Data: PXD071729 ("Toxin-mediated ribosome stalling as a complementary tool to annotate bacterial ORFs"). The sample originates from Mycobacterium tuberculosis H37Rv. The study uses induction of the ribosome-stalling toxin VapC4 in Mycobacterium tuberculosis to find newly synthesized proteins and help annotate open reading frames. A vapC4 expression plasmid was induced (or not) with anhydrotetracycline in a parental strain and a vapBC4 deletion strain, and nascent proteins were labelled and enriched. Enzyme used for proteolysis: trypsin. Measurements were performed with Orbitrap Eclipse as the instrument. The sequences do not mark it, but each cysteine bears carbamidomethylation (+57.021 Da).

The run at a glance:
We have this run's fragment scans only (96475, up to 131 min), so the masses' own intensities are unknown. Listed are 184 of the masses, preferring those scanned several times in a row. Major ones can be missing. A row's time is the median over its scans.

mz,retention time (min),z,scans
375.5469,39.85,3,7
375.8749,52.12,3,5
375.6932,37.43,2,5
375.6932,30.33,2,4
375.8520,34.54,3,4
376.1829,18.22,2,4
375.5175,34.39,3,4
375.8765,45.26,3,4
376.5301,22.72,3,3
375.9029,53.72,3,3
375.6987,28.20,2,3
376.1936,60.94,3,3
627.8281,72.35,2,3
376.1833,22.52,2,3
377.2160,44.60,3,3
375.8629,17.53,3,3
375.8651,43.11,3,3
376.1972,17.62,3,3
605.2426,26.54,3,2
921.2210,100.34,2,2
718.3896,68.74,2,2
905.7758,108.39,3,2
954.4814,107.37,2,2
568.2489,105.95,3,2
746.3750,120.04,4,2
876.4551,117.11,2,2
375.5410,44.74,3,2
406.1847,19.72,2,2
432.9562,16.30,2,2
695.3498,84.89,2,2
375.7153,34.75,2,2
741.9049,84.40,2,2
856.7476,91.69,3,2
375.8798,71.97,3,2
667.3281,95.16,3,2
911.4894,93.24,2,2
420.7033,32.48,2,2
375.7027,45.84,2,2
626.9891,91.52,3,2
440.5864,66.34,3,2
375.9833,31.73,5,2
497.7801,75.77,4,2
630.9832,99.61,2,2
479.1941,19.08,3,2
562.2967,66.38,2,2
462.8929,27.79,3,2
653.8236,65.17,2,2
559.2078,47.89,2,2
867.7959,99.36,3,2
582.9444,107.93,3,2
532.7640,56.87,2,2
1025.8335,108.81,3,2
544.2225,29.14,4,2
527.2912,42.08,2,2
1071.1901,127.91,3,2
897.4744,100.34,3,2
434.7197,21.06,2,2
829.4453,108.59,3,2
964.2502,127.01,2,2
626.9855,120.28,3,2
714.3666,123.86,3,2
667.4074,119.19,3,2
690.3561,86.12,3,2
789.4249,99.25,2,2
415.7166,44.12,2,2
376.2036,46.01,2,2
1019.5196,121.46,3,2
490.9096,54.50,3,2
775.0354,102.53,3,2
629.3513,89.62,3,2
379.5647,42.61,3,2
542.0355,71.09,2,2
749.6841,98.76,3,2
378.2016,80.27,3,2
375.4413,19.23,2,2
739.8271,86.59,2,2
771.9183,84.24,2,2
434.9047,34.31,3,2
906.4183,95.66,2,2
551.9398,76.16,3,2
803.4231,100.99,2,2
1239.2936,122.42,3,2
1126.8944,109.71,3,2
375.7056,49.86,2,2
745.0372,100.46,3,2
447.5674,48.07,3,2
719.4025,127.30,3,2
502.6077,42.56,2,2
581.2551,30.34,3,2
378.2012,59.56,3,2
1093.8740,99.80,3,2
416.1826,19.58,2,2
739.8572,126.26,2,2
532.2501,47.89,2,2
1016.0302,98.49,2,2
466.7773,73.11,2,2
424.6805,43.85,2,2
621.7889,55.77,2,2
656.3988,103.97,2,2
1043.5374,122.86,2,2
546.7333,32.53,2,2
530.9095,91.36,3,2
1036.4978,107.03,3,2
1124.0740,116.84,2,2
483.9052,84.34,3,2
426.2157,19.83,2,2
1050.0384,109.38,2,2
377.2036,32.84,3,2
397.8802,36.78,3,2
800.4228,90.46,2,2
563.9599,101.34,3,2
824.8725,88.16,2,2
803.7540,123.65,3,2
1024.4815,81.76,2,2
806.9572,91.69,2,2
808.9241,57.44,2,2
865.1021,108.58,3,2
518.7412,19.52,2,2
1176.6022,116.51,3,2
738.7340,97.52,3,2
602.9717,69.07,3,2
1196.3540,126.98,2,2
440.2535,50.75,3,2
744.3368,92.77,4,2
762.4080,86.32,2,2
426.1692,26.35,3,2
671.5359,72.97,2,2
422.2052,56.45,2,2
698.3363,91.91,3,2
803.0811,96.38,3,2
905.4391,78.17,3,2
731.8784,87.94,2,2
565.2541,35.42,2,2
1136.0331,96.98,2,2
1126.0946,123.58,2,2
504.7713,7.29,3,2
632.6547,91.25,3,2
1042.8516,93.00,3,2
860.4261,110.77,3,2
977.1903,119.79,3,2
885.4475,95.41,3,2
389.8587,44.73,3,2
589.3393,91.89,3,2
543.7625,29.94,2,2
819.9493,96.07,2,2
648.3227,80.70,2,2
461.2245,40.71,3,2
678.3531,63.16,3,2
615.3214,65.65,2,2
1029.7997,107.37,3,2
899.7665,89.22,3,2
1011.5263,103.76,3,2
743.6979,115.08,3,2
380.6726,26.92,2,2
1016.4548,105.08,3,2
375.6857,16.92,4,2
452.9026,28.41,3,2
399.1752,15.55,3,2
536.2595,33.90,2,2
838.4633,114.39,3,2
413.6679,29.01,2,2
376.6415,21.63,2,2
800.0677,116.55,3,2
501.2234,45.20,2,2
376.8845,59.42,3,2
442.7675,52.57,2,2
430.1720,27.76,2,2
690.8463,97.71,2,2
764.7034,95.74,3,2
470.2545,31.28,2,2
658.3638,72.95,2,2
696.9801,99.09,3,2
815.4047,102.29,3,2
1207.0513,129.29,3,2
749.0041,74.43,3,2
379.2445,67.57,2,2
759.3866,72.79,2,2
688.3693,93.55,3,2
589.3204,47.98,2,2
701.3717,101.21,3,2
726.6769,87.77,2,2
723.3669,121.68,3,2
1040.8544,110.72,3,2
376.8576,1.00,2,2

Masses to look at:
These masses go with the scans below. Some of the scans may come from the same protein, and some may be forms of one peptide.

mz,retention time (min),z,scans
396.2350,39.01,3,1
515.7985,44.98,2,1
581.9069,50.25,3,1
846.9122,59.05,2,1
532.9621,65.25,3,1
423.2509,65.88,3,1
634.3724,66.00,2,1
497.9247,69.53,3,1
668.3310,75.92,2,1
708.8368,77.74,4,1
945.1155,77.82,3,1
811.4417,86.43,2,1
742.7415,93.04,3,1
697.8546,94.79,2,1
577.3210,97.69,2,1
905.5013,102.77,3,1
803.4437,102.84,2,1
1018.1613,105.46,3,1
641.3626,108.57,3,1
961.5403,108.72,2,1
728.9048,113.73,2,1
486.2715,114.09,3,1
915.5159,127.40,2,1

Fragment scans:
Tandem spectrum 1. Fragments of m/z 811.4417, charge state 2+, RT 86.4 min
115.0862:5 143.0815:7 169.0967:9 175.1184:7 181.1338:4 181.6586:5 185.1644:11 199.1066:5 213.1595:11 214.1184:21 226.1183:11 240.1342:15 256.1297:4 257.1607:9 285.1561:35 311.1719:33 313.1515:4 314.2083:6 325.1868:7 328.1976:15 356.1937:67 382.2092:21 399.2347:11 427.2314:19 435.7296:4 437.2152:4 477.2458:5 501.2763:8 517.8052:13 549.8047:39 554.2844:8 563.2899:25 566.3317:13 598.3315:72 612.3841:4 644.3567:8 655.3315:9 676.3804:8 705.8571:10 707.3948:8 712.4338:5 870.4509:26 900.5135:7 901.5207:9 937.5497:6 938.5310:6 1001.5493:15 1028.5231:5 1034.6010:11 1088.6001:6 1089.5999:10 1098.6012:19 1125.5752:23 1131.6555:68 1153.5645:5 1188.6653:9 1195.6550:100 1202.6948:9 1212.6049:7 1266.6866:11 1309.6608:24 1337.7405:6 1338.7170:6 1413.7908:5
Ions assigned: 115.0862 = a2, 143.0815 = b2, 169.0967 = int. AP, 175.1184 = y1, 214.1184 = b3, 240.1342 = int. AAP, 257.1607 = a4, 285.1561 = b4, 311.1719 = int. AAAP, 328.1976 = a5, 356.1937 = b5, 399.2347 = a6, 427.2314 = b6, 501.2763 = y9++, 517.8052 = y10-CH4SO++, 549.8047 = y10++, 566.3317 = y11-CH4SO++, 598.3315 = y11++, 612.3841 = y6-CH4SO, 676.3804 = y6, 937.5497 = y9-CH4SO, 1001.5493 = y9, 1034.6010 = y10-CH4SO, 1098.6012 = y10, 1131.6555 = y11-CH4SO, 1195.6550 = y11, 1202.6948 = y12-CH4SO, 1266.6866 = y12, 1337.7405 = y13
Best candidate: AAAAAAPPPLDVM(ox)AALR
Match confidence: 99%
Other possibilities: none found
From: Indole-3-glycerol phosphate synthase (trpC, P9WFX7)

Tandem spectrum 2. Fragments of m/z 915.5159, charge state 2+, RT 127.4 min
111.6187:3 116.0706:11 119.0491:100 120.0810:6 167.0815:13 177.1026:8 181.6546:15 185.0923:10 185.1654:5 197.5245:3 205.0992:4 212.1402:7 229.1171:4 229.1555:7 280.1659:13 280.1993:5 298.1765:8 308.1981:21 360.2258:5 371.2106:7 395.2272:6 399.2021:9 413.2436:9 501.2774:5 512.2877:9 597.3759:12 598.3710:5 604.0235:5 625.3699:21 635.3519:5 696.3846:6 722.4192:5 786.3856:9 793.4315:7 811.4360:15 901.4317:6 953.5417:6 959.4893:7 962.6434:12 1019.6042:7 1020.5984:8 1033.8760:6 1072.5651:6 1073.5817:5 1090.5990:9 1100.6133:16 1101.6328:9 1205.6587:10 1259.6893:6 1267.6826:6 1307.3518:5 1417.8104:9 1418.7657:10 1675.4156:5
Ions assigned: 116.0706 = y1, 120.0810 = imm(F), 177.1026 = a2, 205.0992 = b2, 229.1555 = y2, 298.1765 = y3-H2O, 308.1981 = int. LPP, 395.2272 = y4-H2O, 399.2021 = int. PPGF, 413.2436 = y4, 512.2877 = b5, 597.3759 = a6, 625.3699 = b6, 696.3846 = y7-H2O, 722.4192 = b7, 793.4315 = y8-H2O, 811.4360 = y8, 1019.6042 = b10, 1020.5984 = b10 iso1, 1090.5990 = y11-H2O, 1205.6587 = y12, 1417.8104 = b14
Best candidate: GFLPPLPPISPPGFPSLP
Match confidence: 90%
Other possibilities: none found
From: PE family protein PE12 (PE12, L7N693)

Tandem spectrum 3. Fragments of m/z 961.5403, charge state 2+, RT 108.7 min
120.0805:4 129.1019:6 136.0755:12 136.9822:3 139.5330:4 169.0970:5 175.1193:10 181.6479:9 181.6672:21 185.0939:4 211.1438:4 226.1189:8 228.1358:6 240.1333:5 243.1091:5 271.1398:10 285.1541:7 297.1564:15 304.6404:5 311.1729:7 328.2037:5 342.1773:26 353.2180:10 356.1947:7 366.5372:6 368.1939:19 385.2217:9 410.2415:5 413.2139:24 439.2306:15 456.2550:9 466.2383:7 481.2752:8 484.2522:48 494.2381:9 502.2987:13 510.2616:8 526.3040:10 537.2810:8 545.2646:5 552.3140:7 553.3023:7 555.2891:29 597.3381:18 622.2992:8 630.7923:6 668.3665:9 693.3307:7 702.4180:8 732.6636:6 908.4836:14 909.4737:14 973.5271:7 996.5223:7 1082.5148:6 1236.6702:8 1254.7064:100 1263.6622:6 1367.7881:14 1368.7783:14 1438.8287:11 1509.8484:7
Ions assigned: 129.1019 = y1-H2O, 169.0970 = int. PA, 211.1438 = int. LP, 243.1091 = int. GNA, 271.1398 = b4, 285.1541 = int. IGN, 342.1773 = b5, 353.2180 = int. AALP, 356.1947 = int. IGNA, 385.2217 = a6, 413.2139 = b6, 456.2550 = a7, 466.2383 = b7-H2O, 484.2522 = b7, 502.2987 = y5, 537.2810 = b8-H2O, 553.3023 = int. PALAAE, 555.2891 = b8, 668.3665 = b9, 702.4180 = y7, 973.5271 = y10, 1254.7064 = y13, 1367.7881 = y14, 1438.8287 = y15
Best candidate: AGAAAAAALPALAAESIGNAIK
Match confidence: 90%
Other possibilities: none found
From: PE family protein PE12 (PE12, L7N693)

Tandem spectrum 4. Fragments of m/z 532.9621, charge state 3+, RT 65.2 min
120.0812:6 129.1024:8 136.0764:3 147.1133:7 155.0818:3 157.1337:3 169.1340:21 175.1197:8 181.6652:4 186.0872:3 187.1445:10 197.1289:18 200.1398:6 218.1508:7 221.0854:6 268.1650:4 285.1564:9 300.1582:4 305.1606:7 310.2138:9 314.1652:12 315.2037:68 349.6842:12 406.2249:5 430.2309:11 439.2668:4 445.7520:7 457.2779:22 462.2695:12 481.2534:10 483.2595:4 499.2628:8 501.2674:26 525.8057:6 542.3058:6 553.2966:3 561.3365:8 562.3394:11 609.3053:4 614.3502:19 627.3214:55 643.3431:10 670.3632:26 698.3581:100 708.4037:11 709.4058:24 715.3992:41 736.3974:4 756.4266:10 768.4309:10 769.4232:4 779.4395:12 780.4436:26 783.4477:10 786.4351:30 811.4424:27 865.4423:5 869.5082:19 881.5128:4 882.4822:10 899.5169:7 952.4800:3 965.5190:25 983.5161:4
Ions assigned: 129.1024 = y1-H2O, 147.1133 = y1, 200.1398 = y2-H2O, 218.1508 = y2, 300.1582 = int. IAD, 305.1606 = b7-H2O++, 314.1652 = b7++, 315.2037 = y3, 349.6842 = b8++, 406.2249 = b9++, 430.2309 = y4, 481.2534 = b5-H2O, 483.2595 = y5-H2O, 499.2628 = b5, 501.2674 = y5, 609.3053 = b7-H2O, 614.3502 = y6, 627.3214 = b7, 670.3632 = a8, 698.3581 = b8, 715.3992 = y7, 768.4309 = y8-H2O, 783.4477 = a9, 786.4351 = y8, 811.4424 = b9, 865.4423 = b10-NH3, 881.5128 = y9-H2O, 882.4822 = b10, 899.5169 = y9, 965.5190 = b11-H2O, 983.5161 = b11
Best candidate: RASPSAGALATIADPAK
Match confidence: 99%
Other possibilities: none found
From: Indole-3-glycerol phosphate synthase (trpC, P9WFX7)
Looks chimeric with: VGQAFVSSLR/2 at m/z 532.30, with 175.1197 = y1, 285.1564 = b3, 462.2695 = y4, 561.3365 = y5, 708.4037 = y6, 779.4395 = y7

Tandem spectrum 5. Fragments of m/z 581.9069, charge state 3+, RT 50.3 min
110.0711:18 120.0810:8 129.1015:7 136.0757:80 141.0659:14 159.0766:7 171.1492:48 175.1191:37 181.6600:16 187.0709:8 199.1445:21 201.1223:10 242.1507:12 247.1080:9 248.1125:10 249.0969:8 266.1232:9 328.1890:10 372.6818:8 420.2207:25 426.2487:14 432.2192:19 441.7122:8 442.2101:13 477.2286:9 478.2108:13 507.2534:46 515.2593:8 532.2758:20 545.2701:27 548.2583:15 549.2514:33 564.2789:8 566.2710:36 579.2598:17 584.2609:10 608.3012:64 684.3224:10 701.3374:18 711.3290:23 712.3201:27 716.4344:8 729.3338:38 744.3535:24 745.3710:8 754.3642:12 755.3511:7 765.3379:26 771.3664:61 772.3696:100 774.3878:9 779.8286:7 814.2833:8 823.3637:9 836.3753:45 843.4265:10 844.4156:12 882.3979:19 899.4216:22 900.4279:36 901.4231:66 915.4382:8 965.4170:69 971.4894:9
Ions assigned: 110.0711 = imm(H), 159.0766 = a2, 175.1191 = y1, 187.0709 = b2, 372.6818 = y6++, 478.2108 = y9-H2O++, 532.2758 = y4, 584.2609 = y11++, 744.3535 = y6
Best candidate: ADGWM(ox)HGGGDPDELDR
Match confidence: 90%
Other possibilities: none found
From: Uncharacterized protein Rv0940c (Rv0940c, P9WKP1)
Looks chimeric with: QHTGAAYLQYTSGSTR/3 at m/z 580.95, with 266.1232 = b2, 420.2207 = y4, 507.2534 = y5, 566.2710 = b6, 608.3012 = y6, 729.3338 = b7, 771.3664 = y7, 899.4216 = y8

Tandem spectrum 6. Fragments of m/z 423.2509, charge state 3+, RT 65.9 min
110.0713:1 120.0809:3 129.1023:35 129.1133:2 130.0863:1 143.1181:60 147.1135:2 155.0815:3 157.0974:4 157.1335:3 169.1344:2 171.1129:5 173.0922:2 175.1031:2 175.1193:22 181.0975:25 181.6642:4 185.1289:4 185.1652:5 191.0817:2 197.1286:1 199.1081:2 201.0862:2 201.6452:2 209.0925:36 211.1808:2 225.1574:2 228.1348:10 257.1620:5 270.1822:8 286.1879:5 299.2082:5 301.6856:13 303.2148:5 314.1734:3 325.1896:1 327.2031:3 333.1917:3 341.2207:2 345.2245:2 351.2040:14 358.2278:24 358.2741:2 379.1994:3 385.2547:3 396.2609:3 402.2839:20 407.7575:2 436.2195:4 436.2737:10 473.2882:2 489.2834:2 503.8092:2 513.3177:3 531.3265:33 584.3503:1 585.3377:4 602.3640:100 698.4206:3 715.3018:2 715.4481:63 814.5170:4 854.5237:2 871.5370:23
Ions assigned: 129.1023 = int. GV-CO, 129.1133 = imm(R), 143.1181 = int. GI-CO, 155.0815 = int. PG, 157.0974 = int. GV, 157.1335 = int. IA-CO, 171.1129 = int. GI, 173.0922 = int. AE-CO, 175.1193 = y1, 185.1289 = int. IA, 199.1081 = a2, 201.0862 = int. AE, 201.6452 = y3++, 209.0925 = b2-H2O, 228.1348 = int. GIG, 257.1620 = y4-H2O++, 270.1822 = int. IGV, 286.1879 = y2-NH3, 301.6856 = y5++, 303.2148 = y2, 314.1734 = int. IAE, 325.1896 = int. PGIG, 327.2031 = int. GIGV, 341.2207 = int. GVIA, 358.2278 = y6++, 379.1994 = b4-H2O, 385.2547 = y3-NH3, 402.2839 = y3, 407.7575 = y7++, 436.2195 = b5-H2O, 436.2737 = y8++, 513.3177 = y4-H2O, 531.3265 = y4, 584.3503 = y5-H2O, 585.3377 = y5-NH3, 602.3640 = y5, 698.4206 = y6-NH3, 715.4481 = y6, 814.5170 = y7, 871.5370 = y8
Best candidate: EPGIGVIAEVKR
Match confidence: 99%
Other possibilities: none found
From: Indole-3-glycerol phosphate synthase (trpC, P9WFX7)

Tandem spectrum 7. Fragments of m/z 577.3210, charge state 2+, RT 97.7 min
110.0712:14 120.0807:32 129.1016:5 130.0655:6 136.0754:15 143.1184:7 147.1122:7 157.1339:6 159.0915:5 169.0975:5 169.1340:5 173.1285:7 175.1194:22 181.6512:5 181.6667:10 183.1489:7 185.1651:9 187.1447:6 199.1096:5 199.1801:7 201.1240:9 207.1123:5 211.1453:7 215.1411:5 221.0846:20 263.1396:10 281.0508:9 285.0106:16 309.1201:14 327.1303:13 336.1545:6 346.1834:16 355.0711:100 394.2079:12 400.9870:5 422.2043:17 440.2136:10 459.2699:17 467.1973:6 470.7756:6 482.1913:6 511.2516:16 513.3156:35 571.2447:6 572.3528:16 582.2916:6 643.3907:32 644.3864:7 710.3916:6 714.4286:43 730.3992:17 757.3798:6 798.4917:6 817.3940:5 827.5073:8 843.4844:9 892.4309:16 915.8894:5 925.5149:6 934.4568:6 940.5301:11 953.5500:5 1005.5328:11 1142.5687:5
Ions assigned: 175.1194 = y1, 309.1201 = b4-H2O, 327.1303 = b4, 346.1834 = y3, 422.2043 = b5-H2O, 440.2136 = b5, 459.2699 = y4, 511.2516 = b6, 572.3528 = y5, 582.2916 = b7, 643.3907 = y6, 714.4286 = y7, 827.5073 = y8, 953.5500 = y10-H2O
Best candidate: (pyro)-QAGSLAALIGNR
Match confidence: 99%
Other possibilities: none found
From: Uncharacterized protein Rv0940c (Rv0940c, P9WKP1)

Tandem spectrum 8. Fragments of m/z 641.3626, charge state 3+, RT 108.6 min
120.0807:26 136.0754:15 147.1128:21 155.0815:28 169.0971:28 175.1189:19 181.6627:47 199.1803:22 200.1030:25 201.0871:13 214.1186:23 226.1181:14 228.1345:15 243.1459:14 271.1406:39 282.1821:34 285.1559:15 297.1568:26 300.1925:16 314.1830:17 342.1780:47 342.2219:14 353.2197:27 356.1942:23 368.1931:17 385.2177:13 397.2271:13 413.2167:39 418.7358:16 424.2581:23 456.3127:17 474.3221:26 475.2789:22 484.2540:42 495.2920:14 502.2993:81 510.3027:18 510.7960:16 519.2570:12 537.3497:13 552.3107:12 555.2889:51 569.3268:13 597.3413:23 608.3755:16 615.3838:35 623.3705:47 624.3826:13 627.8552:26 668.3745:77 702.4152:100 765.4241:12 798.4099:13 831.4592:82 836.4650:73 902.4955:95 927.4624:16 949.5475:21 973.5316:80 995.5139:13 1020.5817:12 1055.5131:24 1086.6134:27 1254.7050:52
Same neutral mass as scan 3, at another charge and at about the same time. The peaks in common include that scan's b6, b7, b8, b9, y5, y7, y10 and y13.
Ions assigned: 147.1128 = y1, 169.0971 = int. PA, 200.1030 = b3, 201.0871 = int. AE, 214.1186 = int. AAA, 243.1459 = a4, 271.1406 = b4, 282.1821 = int. ALP, 285.1559 = int. IGN, 314.1830 = a5, 342.1780 = b5, 353.2197 = int. AALP, 356.1942 = int. IGNA, 385.2177 = a6, 413.2167 = b6, 424.2581 = int. PALAA, 484.2540 = b7, 502.2993 = y5, 555.2889 = b8, 615.3838 = y6, 627.8552 = y13++, 668.3745 = b9, 702.4152 = y7, 765.4241 = b10, 831.4592 = y8, 836.4650 = b11, 902.4955 = y9, 949.5475 = b12, 973.5316 = y10, 1020.5817 = b13, 1086.6134 = y11, 1254.7050 = y13
Best candidate: AGAAAAAALPALAAESIGNAIK
Match confidence: 99%
Other possibilities: none found
From: PE family protein PE12 (PE12, L7N693)

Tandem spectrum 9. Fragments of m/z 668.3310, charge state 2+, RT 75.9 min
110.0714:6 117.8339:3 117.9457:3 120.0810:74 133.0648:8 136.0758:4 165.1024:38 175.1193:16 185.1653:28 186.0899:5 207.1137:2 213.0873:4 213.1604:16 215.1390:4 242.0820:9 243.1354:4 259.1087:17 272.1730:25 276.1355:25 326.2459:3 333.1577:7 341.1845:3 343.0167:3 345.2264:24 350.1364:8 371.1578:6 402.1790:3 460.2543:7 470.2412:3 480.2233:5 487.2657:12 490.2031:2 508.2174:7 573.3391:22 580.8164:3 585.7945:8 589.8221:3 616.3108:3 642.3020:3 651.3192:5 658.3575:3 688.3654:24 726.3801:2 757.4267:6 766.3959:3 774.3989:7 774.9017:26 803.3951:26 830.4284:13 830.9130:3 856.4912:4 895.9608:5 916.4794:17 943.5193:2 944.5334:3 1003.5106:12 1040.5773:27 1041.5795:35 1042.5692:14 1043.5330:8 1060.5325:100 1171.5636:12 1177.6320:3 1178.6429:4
Ions assigned: 120.0810 = imm(F), 175.1193 = y1, 186.0899 = int. QG, 259.1087 = b2-NH3, 276.1355 = b2, 333.1577 = b3, 345.2264 = y3, 402.1790 = b4-H2O, 460.2543 = y4, 573.3391 = y5, 585.7945 = y11-H2O++, 688.3654 = y6, 803.3951 = y7, 916.4794 = y8, 1003.5106 = y9, 1060.5325 = y10, 1171.5636 = y11-NH3
Best candidate: FQGSLDDLDAVR
Match confidence: 99%
Other possibilities: none found
From: Indole-3-glycerol phosphate synthase (trpC, P9WFX7)
Looks chimeric with: IVLEPSADHPITIEPTNR/3 at m/z 668.03, with 213.1604 = b2, 326.2459 = b3, 487.2657 = y4, 616.3108 = y5, 1040.5773 = y9, 1177.6320 = y10

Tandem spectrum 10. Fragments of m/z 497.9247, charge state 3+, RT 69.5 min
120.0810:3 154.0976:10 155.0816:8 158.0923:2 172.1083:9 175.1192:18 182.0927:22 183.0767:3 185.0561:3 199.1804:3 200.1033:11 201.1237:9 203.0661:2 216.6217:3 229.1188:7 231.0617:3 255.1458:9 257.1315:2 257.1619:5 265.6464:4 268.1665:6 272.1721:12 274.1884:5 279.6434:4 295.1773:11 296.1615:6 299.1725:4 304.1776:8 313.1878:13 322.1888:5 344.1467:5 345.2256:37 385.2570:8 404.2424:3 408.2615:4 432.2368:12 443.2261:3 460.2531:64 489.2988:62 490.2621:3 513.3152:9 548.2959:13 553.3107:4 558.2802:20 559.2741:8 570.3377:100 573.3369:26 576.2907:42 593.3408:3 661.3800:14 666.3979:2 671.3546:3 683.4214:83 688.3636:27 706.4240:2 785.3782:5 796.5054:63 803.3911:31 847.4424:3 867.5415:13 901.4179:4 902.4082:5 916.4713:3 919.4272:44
Against scan 9, the neutral mass is about 156.10 Da heavier. The peaks in common include scan 9's y1, y3, y4, y5, y6, y7 and y8. Shifted by that mass: scan 9's b2 to 432.2368 (b3 here).
Ions assigned: 120.0810 = imm(F), 158.0923 = y1-NH3, 175.1192 = y1, 201.1237 = int. SL, 203.0661 = int. DD-CO, 216.6217 = b3++, 229.1188 = int. LD, 231.0617 = int. DD, 257.1619 = y2-NH3, 274.1884 = y2, 279.6434 = b5-H2O++, 304.1776 = b2, 344.1467 = int. LDD, 345.2256 = y3, 404.2424 = a3, 432.2368 = b3, 443.2261 = y4-NH3, 460.2531 = y4, 548.2959 = a5, 558.2802 = b5-H2O, 573.3369 = y5, 576.2907 = b5, 688.3636 = y6, 785.3782 = y7-H2O, 803.3911 = y7, 901.4179 = b8-H2O, 902.4082 = b8-NH3, 916.4713 = y8, 919.4272 = b8
Best candidate: RFQGSLDDLDAVR
Match confidence: 99%
Other possibilities: none found
From: Indole-3-glycerol phosphate synthase (trpC, P9WFX7)
Looks chimeric with: QAILGQLPR/2 at m/z 498.30, with 200.1033 = b2, 272.1721 = y2, 313.1878 = b3, 385.2570 = y3, 513.3152 = y4, 570.3377 = y5, 683.4214 = y6, 796.5054 = y7, 867.5415 = y8

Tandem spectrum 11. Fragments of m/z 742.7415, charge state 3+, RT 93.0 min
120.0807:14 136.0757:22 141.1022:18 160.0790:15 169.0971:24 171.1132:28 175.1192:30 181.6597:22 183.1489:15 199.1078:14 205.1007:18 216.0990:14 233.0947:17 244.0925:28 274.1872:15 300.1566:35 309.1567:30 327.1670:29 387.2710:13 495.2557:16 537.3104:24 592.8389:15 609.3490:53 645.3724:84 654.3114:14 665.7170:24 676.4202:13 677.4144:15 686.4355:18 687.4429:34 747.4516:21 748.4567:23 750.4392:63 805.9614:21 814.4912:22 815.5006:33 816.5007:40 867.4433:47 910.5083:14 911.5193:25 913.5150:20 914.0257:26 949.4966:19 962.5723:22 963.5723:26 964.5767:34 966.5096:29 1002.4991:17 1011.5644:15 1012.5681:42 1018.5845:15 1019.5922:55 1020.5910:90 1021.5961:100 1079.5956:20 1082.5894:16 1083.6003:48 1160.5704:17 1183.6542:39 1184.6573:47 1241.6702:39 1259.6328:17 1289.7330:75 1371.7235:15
Ions assigned: 175.1192 = y1, 205.1007 = a2, 233.0947 = b2, 309.1567 = int. PTQ-H2O, 327.1670 = int. PTQ, 495.2557 = int. PAPTQ, 645.3724 = y13++, 750.4392 = y15++, 805.9614 = y16-NH3++, 867.4433 = y9, 913.5150 = y18++, 966.5096 = y10, 1079.5956 = y11, 1289.7330 = y13
Best candidate: MTPAPTQPIPILVGGHADAALR
Match confidence: 90%
Other possibilities: none found
From: Uncharacterized protein Rv0940c (Rv0940c, P9WKP1)

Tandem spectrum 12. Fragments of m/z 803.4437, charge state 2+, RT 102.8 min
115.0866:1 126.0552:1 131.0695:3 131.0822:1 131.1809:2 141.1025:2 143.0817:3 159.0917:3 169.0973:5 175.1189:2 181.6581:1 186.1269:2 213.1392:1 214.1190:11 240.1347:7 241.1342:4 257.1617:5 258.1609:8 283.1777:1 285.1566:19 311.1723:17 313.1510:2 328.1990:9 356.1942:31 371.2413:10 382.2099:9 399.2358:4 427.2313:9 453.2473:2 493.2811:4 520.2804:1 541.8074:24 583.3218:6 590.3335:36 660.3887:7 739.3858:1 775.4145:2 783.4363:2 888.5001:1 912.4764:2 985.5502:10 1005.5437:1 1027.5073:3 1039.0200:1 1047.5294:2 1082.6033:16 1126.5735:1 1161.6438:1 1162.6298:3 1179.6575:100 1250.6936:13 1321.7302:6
Compared with scan 1, the neutral mass is about 16.00 Da lighter. The peaks in common include that scan's b2, b3, b4, b5, b6 and y1. Shifted by that mass, divided by the ion's charge: that scan's y6 to 660.3887, y9 to 985.5502, y9++ to 493.2811, y10 to 1082.6033, y10++ to 541.8074.
Ions assigned: 115.0866 = a2, 141.1025 = int. AP-CO, 143.0817 = b2, 169.0973 = int. AP, 175.1189 = y1, 186.1269 = a3, 214.1190 = b3, 240.1347 = int. AAP, 257.1617 = a4, 285.1566 = b4, 311.1723 = int. AAAP, 328.1990 = a5, 356.1942 = b5, 399.2358 = a6, 427.2313 = b6, 493.2811 = y9++, 520.2804 = int. PPPLD, 541.8074 = y10++, 590.3335 = y11++, 660.3887 = y6, 775.4145 = y7, 888.5001 = y8, 985.5502 = y9, 1082.6033 = y10, 1161.6438 = y11-H2O, 1162.6298 = y11-NH3, 1179.6575 = y11, 1250.6936 = y12, 1321.7302 = y13
Best candidate: AAAAAAPPPLDVMAALR
Match confidence: 99%
Other possibilities: none found
From: Indole-3-glycerol phosphate synthase (trpC, P9WFX7)

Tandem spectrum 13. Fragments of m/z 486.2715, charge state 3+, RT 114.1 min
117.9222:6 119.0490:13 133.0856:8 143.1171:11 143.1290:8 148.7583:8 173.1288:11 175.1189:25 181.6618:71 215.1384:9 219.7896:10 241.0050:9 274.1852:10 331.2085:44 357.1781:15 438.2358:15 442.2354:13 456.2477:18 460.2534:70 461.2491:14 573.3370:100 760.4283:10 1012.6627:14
Ions assigned: 175.1189 = y1, 274.1852 = y2, 331.2085 = y3, 357.1781 = b4, 438.2358 = b5-H2O, 442.2354 = y4-H2O, 456.2477 = b5, 460.2534 = y4, 573.3370 = y5
Best candidate: SPATVLDSILEGVR
Match confidence: 99%
Other possibilities: none found
From: Indole-3-glycerol phosphate synthase (trpC, P9WFX7)

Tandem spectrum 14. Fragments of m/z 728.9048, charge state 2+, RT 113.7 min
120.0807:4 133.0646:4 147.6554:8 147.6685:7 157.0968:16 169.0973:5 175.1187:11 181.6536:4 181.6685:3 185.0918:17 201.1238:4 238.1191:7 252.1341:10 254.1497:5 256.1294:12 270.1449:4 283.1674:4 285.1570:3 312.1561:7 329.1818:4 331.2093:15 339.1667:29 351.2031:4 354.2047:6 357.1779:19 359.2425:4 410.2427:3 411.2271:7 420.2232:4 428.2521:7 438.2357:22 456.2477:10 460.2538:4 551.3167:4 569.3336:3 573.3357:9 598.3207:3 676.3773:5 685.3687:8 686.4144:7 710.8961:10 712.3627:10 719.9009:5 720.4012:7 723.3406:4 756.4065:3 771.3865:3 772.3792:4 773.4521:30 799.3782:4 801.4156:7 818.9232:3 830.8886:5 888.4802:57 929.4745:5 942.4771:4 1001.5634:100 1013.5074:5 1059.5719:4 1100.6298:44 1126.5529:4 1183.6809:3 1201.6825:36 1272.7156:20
Same neutral mass as scan 13, in a different charge state and at about the same time. Shared peaks include scan 13's b4, b5, y1, y3, y4 and y5.
Ions assigned: 157.0968 = a2, 169.0973 = int. PA, 175.1187 = y1, 185.0918 = b2, 201.1238 = int. TV, 238.1191 = b3-H2O, 252.1341 = int. PAT-H2O, 256.1294 = b3, 270.1449 = int. PAT, 329.1818 = a4, 331.2093 = y3, 339.1667 = b4-H2O, 357.1779 = b4, 428.2521 = a5, 438.2357 = b5-H2O, 456.2477 = b5, 460.2538 = y4, 551.3167 = b6-H2O, 569.3336 = b6, 573.3357 = y5, 676.3773 = y13-H2O++, 686.4144 = y6, 719.9009 = parent-H2O++, 720.4012 = parent-NH3++, 771.3865 = b8, 773.4521 = y7, 888.4802 = y8, 1001.5634 = y9, 1100.6298 = y10, 1183.6809 = y11-H2O, 1201.6825 = y11, 1272.7156 = y12
Best candidate: SPATVLDSILEGVR
Match confidence: 99%
Other possibilities: none found
From: Indole-3-glycerol phosphate synthase (trpC, P9WFX7)

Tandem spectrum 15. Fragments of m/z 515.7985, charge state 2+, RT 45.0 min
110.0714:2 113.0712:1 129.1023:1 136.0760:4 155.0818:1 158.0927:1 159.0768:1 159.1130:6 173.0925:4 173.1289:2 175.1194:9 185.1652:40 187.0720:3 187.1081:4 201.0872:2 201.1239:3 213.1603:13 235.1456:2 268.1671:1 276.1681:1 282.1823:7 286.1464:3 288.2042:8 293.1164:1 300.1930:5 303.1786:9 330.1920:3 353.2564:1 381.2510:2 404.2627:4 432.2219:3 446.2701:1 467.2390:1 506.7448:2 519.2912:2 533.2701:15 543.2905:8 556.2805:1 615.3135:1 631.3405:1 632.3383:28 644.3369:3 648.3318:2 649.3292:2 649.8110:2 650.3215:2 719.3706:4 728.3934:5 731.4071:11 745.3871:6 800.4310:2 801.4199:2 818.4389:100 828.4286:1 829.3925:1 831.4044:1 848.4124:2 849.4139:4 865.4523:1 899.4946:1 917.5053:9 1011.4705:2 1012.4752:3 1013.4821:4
Ions assigned: 158.0927 = y1-NH3, 159.1130 = int. VS-CO, 173.1289 = int. VT-CO, 175.1194 = y1, 185.1652 = a2, 187.1081 = int. VS, 201.1239 = int. VT, 213.1603 = b2, 282.1823 = b3-H2O, 300.1930 = b3, 303.1786 = y2, 381.2510 = b4-H2O, 432.2219 = y3, 533.2701 = y4, 615.3135 = y5-NH3, 632.3383 = y5, 731.4071 = y6, 800.4310 = y7-H2O, 801.4199 = y7-NH3, 818.4389 = y7, 899.4946 = y8-H2O, 917.5053 = y8
Best candidate: IVSVVTEQR
Match confidence: 99%
Other possibilities: none found
From: Indole-3-glycerol phosphate synthase (trpC, P9WFX7)
Looks chimeric with: GGMGEVYEAEDTRK/3 at m/z 514.57, with 404.2627 = y3, 519.2912 = y4, 648.3318 = y5, 719.3706 = y6, 848.4124 = y7, 1011.4705 = y8

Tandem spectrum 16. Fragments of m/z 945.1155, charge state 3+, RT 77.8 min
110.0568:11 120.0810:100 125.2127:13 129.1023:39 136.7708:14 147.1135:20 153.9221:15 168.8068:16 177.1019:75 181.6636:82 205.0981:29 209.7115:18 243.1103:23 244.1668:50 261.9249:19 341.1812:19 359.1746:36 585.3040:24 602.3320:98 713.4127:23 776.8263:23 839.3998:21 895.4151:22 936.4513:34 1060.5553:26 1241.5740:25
Ions assigned: 120.0810 = imm(F), 129.1023 = y1-H2O, 147.1135 = y1, 177.1019 = a2, 205.0981 = b2, 244.1668 = y2, 341.1812 = y3-NH3, 359.1746 = int. PFN, 585.3040 = y5-NH3, 602.3320 = y5, 895.4151 = b8, 1060.5553 = y9
Best candidate: GFFGSENRPSYSDTNLENSKPFNPK as its M+1 isotope
Match confidence: 90%
Other possibilities: none found
From: Siderophore export accessory protein MmpS4 (mmpS4, P9WJS9)

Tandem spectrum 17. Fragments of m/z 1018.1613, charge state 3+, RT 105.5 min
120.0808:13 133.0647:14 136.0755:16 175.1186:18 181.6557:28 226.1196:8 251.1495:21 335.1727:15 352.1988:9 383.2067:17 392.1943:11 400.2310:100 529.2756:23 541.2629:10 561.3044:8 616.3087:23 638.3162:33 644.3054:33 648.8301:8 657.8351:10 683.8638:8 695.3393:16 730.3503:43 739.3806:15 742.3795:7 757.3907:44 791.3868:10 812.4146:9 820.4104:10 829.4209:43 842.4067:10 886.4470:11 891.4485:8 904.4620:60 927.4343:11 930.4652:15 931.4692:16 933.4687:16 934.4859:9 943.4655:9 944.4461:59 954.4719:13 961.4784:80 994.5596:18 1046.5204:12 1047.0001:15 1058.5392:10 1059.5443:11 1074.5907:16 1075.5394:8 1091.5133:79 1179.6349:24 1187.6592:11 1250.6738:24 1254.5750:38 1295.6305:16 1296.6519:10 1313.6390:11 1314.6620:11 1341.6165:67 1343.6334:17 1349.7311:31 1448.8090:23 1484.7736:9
Ions assigned: 120.0808 = imm(F), 136.0755 = imm(Y), 175.1186 = y1, 226.1196 = int. PQ, 251.1495 = b2, 352.1988 = b3, 383.2067 = y3-NH3, 400.2310 = y3, 529.2756 = y4, 541.2629 = int. PGTVAD, 616.3087 = y5, 644.3054 = b5, 730.3503 = y6, 739.3806 = b6-H2O, 742.3795 = b14++, 757.3907 = b6, 829.4209 = y7, 886.4470 = b7-H2O, 904.4620 = b7, 927.4343 = y8-NH3, 943.4655 = b8-H2O, 944.4461 = y8, 961.4784 = b8, 1046.5204 = y19++, 1058.5392 = b9, 1059.5443 = b9 iso1, 1091.5133 = y9, 1254.5750 = y10, 1295.6305 = b12-H2O, 1313.6390 = b12, 1341.6165 = y11
Best candidate: HLTYEIFGPPGTVADISYFDVNSEPQR
Match confidence: 99%
Other possibilities: none found
From: Siderophore export accessory protein MmpS4 (mmpS4, P9WJS9)
Looks chimeric with: FGGIDVVVANAGIASYGSVLK/2 at m/z 1019.06, with 994.5596 = y10, 1179.6349 = y12, 1250.6738 = y13, 1448.8090 = y15

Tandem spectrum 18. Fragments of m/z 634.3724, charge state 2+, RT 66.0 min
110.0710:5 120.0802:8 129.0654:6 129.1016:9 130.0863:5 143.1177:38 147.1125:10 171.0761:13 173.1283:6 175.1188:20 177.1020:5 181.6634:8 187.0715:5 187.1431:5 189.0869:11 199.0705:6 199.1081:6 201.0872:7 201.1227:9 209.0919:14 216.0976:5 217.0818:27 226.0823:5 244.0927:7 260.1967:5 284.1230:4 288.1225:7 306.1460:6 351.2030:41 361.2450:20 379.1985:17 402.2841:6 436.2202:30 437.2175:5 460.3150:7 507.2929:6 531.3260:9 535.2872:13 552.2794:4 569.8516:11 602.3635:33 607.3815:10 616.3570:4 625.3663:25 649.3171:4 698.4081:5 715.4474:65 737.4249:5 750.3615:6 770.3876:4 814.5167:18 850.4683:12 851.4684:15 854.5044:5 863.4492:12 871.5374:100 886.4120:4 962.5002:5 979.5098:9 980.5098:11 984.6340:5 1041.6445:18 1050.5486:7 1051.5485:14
Same neutral mass as scan 6, at another charge and at about the same time. Recurring here: that scan's y1, y3, y4, y5, y6, y7 and y8.
Ions assigned: 175.1188 = y1, 199.1081 = a2, 201.0872 = int. AE, 209.0919 = b2-H2O, 284.1230 = b3, 379.1985 = b4-H2O, 402.2841 = y3, 436.2202 = b5-H2O, 531.3260 = y4, 535.2872 = b6-H2O, 569.8516 = y11++, 602.3635 = y5, 625.3663 = parent-H2O++, 715.4474 = y6, 737.4249 = b8, 814.5167 = y7, 854.5044 = y8-NH3, 871.5374 = y8, 1041.6445 = y10
Best candidate: EPGIGVIAEVKR
Match confidence: 99%
Other possibilities: none found
From: Indole-3-glycerol phosphate synthase (trpC, P9WFX7)
Looks chimeric with: TNAENEFVTIK/2 at m/z 633.32, with 147.1125 = y1, 216.0976 = b2, 260.1967 = y2, 361.2450 = y3, 460.3150 = y4, 607.3815 = y5, 850.4683 = y7, 979.5098 = y8, 1050.5486 = y9

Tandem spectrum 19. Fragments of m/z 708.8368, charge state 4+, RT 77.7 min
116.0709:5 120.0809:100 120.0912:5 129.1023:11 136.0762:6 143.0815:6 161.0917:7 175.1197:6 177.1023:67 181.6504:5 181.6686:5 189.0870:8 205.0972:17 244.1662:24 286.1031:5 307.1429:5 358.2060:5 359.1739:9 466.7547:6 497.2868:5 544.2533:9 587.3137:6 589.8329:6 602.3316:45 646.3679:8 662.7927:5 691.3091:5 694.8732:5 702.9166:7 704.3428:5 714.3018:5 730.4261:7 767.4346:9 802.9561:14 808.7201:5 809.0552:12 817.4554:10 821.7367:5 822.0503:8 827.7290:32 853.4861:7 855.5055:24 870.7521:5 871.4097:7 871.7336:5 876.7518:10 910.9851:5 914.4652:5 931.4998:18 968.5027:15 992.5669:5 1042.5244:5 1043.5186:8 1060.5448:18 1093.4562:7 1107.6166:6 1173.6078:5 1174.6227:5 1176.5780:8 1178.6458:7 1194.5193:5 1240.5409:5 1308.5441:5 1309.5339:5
Ions assigned: 120.0809 = imm(F), 129.1023 = y1-H2O, 136.0762 = imm(Y), 177.1023 = a2, 205.0972 = b2, 244.1662 = y2, 358.2060 = y3, 359.1739 = int. PFN, 587.3137 = y10++, 602.3316 = y5, 714.3018 = b13-NH3++, 730.4261 = y6, 808.7201 = y21+++, 809.0552 = y21+++ iso1, 817.4554 = y7, 827.7290 = y22+++, 876.7518 = y23+++, 914.4652 = y8-NH3, 931.4998 = y8, 1042.5244 = y9-H2O, 1043.5186 = y9-NH3, 1060.5448 = y9
Best candidate: GFFGSENRPSYSDTNLENSKPFNPK
Match confidence: 99%
Other possibilities: none found
From: Siderophore export accessory protein MmpS4 (mmpS4, P9WJS9)

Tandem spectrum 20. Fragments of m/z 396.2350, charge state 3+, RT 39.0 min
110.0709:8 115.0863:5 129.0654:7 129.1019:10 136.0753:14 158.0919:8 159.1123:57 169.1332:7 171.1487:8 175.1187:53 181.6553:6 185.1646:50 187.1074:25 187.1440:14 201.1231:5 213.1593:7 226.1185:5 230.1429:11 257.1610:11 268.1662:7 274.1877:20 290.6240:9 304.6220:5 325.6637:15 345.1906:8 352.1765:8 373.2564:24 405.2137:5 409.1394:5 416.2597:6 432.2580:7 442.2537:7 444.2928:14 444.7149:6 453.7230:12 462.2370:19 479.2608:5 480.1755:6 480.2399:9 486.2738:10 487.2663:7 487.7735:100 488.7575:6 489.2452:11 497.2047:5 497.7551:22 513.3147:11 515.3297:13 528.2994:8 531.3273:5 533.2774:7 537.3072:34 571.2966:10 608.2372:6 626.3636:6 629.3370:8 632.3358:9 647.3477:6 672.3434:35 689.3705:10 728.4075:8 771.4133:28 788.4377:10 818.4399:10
Against scan 15, this peptide measures about 156.10 Da heavier. The peaks in common include that scan's b2 and y1. Shifted by that mass: scan 15's y4 to 689.3705 (y5 here), y5 to 788.4377 (y6 here).
Ions assigned: 158.0919 = y1-NH3, 159.1123 = int. VS-CO, 175.1187 = y1, 185.1646 = a2, 187.1074 = int. VS, 201.1231 = int. VT, 213.1593 = b2, 230.1429 = y3++, 345.1906 = y5++, 442.2537 = y3-NH3, 479.2608 = y8-NH3++, 487.7735 = y8++, 528.2994 = y9-H2O++, 537.3072 = y9++, 571.2966 = y4-NH3, 672.3434 = y5-NH3, 689.3705 = y5, 771.4133 = y6-NH3, 788.4377 = y6
Best candidate: IVSVVTEQRR
Match confidence: 99%
Other possibilities: none found
From: Indole-3-glycerol phosphate synthase (trpC, P9WFX7)

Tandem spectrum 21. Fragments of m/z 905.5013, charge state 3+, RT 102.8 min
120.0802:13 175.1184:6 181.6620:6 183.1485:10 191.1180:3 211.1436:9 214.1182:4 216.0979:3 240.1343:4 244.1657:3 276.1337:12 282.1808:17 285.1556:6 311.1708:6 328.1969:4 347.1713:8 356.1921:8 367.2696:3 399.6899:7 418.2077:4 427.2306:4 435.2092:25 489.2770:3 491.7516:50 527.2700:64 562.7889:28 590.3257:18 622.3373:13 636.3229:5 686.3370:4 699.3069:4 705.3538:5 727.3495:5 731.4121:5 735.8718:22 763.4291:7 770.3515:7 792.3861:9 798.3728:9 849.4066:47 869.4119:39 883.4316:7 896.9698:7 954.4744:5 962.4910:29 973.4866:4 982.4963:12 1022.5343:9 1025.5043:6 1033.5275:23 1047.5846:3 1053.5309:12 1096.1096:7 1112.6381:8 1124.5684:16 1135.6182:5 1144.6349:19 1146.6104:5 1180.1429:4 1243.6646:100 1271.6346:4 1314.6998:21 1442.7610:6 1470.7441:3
Compared with scan 1, this peptide measures about 1092.61 Da heavier. Shared peaks include scan 1's b3, b4, b5 and b6. Moved by the same mass, divided by the ion's charge: that scan's y9++ to 1047.5846 (y20++ here), y10++ to 1096.1096 (y21++ here), y11++ to 1144.6349 (y22++ here).
Ions assigned: 214.1182 = b3, 285.1556 = b4, 328.1969 = a5, 356.1921 = b5, 427.2306 = b6, 1047.5846 = y20++, 1096.1096 = y21++, 1112.6381 = y22-CH4SO++, 1144.6349 = y22++
Best candidate: AAAAAAPPPLDVM(ox)AALREPGIGVIAEVK
Match confidence: 60%
Other possibilities: anything else (40%)
From: Indole-3-glycerol phosphate synthase (trpC, P9WFX7), if the peptide is right
Looks chimeric with: VPGGSGGGSAAALAAFQAPLAIGSDTGGSIR/3 at m/z 905.14, with 175.1184 = y1, 311.1708 = b4, 489.2770 = y5, 590.3257 = y6, 705.3538 = y7, 792.3861 = y8, 798.3728 = b11, 849.4066 = y9, 869.4119 = b12, 962.4910 = y10, 982.4963 = b13, 1033.5275 = y11, 1053.5309 = b14, 1124.5684 = b15, 1146.6104 = y12, 1243.6646 = y13, 1271.6346 = b16, 1314.6998 = y14, 1442.7610 = y15

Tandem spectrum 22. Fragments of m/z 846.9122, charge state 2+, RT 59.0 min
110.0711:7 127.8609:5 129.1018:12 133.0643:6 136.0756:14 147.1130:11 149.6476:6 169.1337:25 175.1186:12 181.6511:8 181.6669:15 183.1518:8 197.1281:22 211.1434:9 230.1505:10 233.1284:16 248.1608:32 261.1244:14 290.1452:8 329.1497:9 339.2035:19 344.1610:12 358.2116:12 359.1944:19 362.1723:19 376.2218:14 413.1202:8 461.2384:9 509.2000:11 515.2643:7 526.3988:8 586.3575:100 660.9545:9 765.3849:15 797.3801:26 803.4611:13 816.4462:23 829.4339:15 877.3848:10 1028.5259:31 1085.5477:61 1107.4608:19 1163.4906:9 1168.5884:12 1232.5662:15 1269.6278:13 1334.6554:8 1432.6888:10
Ions assigned: 129.1018 = y1-H2O, 136.0756 = imm(Y), 147.1130 = y1, 169.1337 = a2, 197.1281 = b2, 211.1434 = int. PL, 230.1505 = y2-H2O, 233.1284 = int. PY-CO, 248.1608 = y2, 261.1244 = int. PY, 339.2035 = int. PLQ, 344.1610 = int. PYT-H2O, 358.2116 = y3-H2O, 359.1944 = y3-NH3, 362.1723 = int. PYT, 376.2218 = y3, 461.2384 = b4, 586.3575 = y5, 797.3801 = y14++, 816.4462 = y7, 877.3848 = b8, 1028.5259 = y9, 1085.5477 = y10, 1107.4608 = b10, 1168.5884 = y11-CH4SO, 1232.5662 = y11, 1269.6278 = y12-CH4SO, 1432.6888 = y13-CH4SO
Best candidate: VPYTM(ox)GPDTEPLQTK
Match confidence: 99%
Other possibilities: none found
From: Uncharacterized protein Rv0940c (Rv0940c, P9WKP1)

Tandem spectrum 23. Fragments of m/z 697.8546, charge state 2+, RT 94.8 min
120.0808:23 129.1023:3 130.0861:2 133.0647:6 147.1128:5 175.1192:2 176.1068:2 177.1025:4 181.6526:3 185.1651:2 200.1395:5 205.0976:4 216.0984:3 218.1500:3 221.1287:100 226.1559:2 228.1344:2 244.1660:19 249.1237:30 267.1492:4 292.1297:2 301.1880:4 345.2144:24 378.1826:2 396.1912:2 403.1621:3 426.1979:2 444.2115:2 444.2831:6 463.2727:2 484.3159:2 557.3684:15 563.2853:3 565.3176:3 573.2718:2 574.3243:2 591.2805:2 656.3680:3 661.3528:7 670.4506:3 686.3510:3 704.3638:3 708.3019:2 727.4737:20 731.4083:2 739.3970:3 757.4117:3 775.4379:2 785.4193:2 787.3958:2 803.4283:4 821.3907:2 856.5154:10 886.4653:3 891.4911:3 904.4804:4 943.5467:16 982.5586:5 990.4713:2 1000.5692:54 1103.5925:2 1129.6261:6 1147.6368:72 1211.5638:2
Ions assigned: 120.0808 = imm(F), 129.1023 = y1-H2O, 130.0861 = y1-NH3, 147.1128 = y1, 200.1395 = a2, 218.1500 = y2, 228.1344 = b2, 656.3680 = y6-NH3, 891.4911 = y8
Best candidate: NLEM(ox)FAENVIAK
Match confidence: 90%
Other possibilities: none found
From: Uncharacterized protein Rv0940c (Rv0940c, P9WKP1)
Looks chimeric with: TFFGSEGILVTPK/2 at m/z 698.38, with 244.1660 = y2, 249.1237 = b2, 345.2144 = y3, 396.1912 = b3, 444.2831 = y4, 557.3684 = y5, 670.4506 = y6, 727.4737 = y7, 856.5154 = y8, 943.5467 = y9, 1000.5692 = y10, 1147.6368 = y11

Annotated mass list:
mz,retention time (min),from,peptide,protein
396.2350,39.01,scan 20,IVSVVTEQRR,trpC
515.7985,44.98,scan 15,IVSVVTEQR,trpC
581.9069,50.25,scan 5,ADGWM(ox)HGGGDPDELDR,Rv0940c
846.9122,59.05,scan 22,VPYTM(ox)GPDTEPLQTK,Rv0940c
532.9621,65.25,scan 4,RASPSAGALATIADPAK,trpC
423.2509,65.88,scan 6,EPGIGVIAEVKR,trpC
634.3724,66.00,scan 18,EPGIGVIAEVKR,trpC
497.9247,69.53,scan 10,RFQGSLDDLDAVR,trpC
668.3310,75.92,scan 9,FQGSLDDLDAVR,trpC
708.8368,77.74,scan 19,GFFGSENRPSYSDTNLENSKPFNPK,mmpS4
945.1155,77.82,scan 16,GFFGSENRPSYSDTNLENSKPFNPK as its M+1 isotope,mmpS4
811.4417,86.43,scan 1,AAAAAAPPPLDVM(ox)AALR,trpC
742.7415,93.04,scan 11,MTPAPTQPIPILVGGHADAALR,Rv0940c
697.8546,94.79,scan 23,NLEM(ox)FAENVIAK,Rv0940c
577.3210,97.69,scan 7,(pyro)-QAGSLAALIGNR,Rv0940c
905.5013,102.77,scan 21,AAAAAAPPPLDVM(ox)AALREPGIGVIAEVK (uncertain),"trpC, if the peptide is right"
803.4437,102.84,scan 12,AAAAAAPPPLDVMAALR,trpC
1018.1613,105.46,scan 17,HLTYEIFGPPGTVADISYFDVNSEPQR,mmpS4
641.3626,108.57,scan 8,AGAAAAAALPALAAESIGNAIK,PE12
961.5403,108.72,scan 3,AGAAAAAALPALAAESIGNAIK,PE12
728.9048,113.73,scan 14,SPATVLDSILEGVR,trpC
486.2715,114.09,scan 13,SPATVLDSILEGVR,trpC
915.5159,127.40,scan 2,GFLPPLPPISPPGFPSLP,PE12

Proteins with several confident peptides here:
- Scans 1, 4, 6, 9, 10, 12, 13, 14, 15, 18 and 20: 8 peptides of Indole-3-glycerol phosphate synthase (trpC, P9WFX7). These scans cover residues 2-15, 32-76 and 88-109 of its 272 residues. Scan 21 may belong here too.
- Scans 2, 3 and 8: 2 peptides of PE family protein PE12 (PE12, L7N693). These scans cover residues 180-201 and 291-308 of its 308 residues.
- Scans 5, 7, 11, 22 and 23: 5 peptides of Uncharacterized protein Rv0940c (Rv0940c, P9WKP1). These scans cover residues 99-110, 168-189, 194-209, 259-273 and 276-287 of its 288 residues.
- Scans 16, 17 and 19: 2 peptides of Siderophore export accessory protein MmpS4 (mmpS4, P9WJS9). These scans cover residues 27-78 of its 140 residues.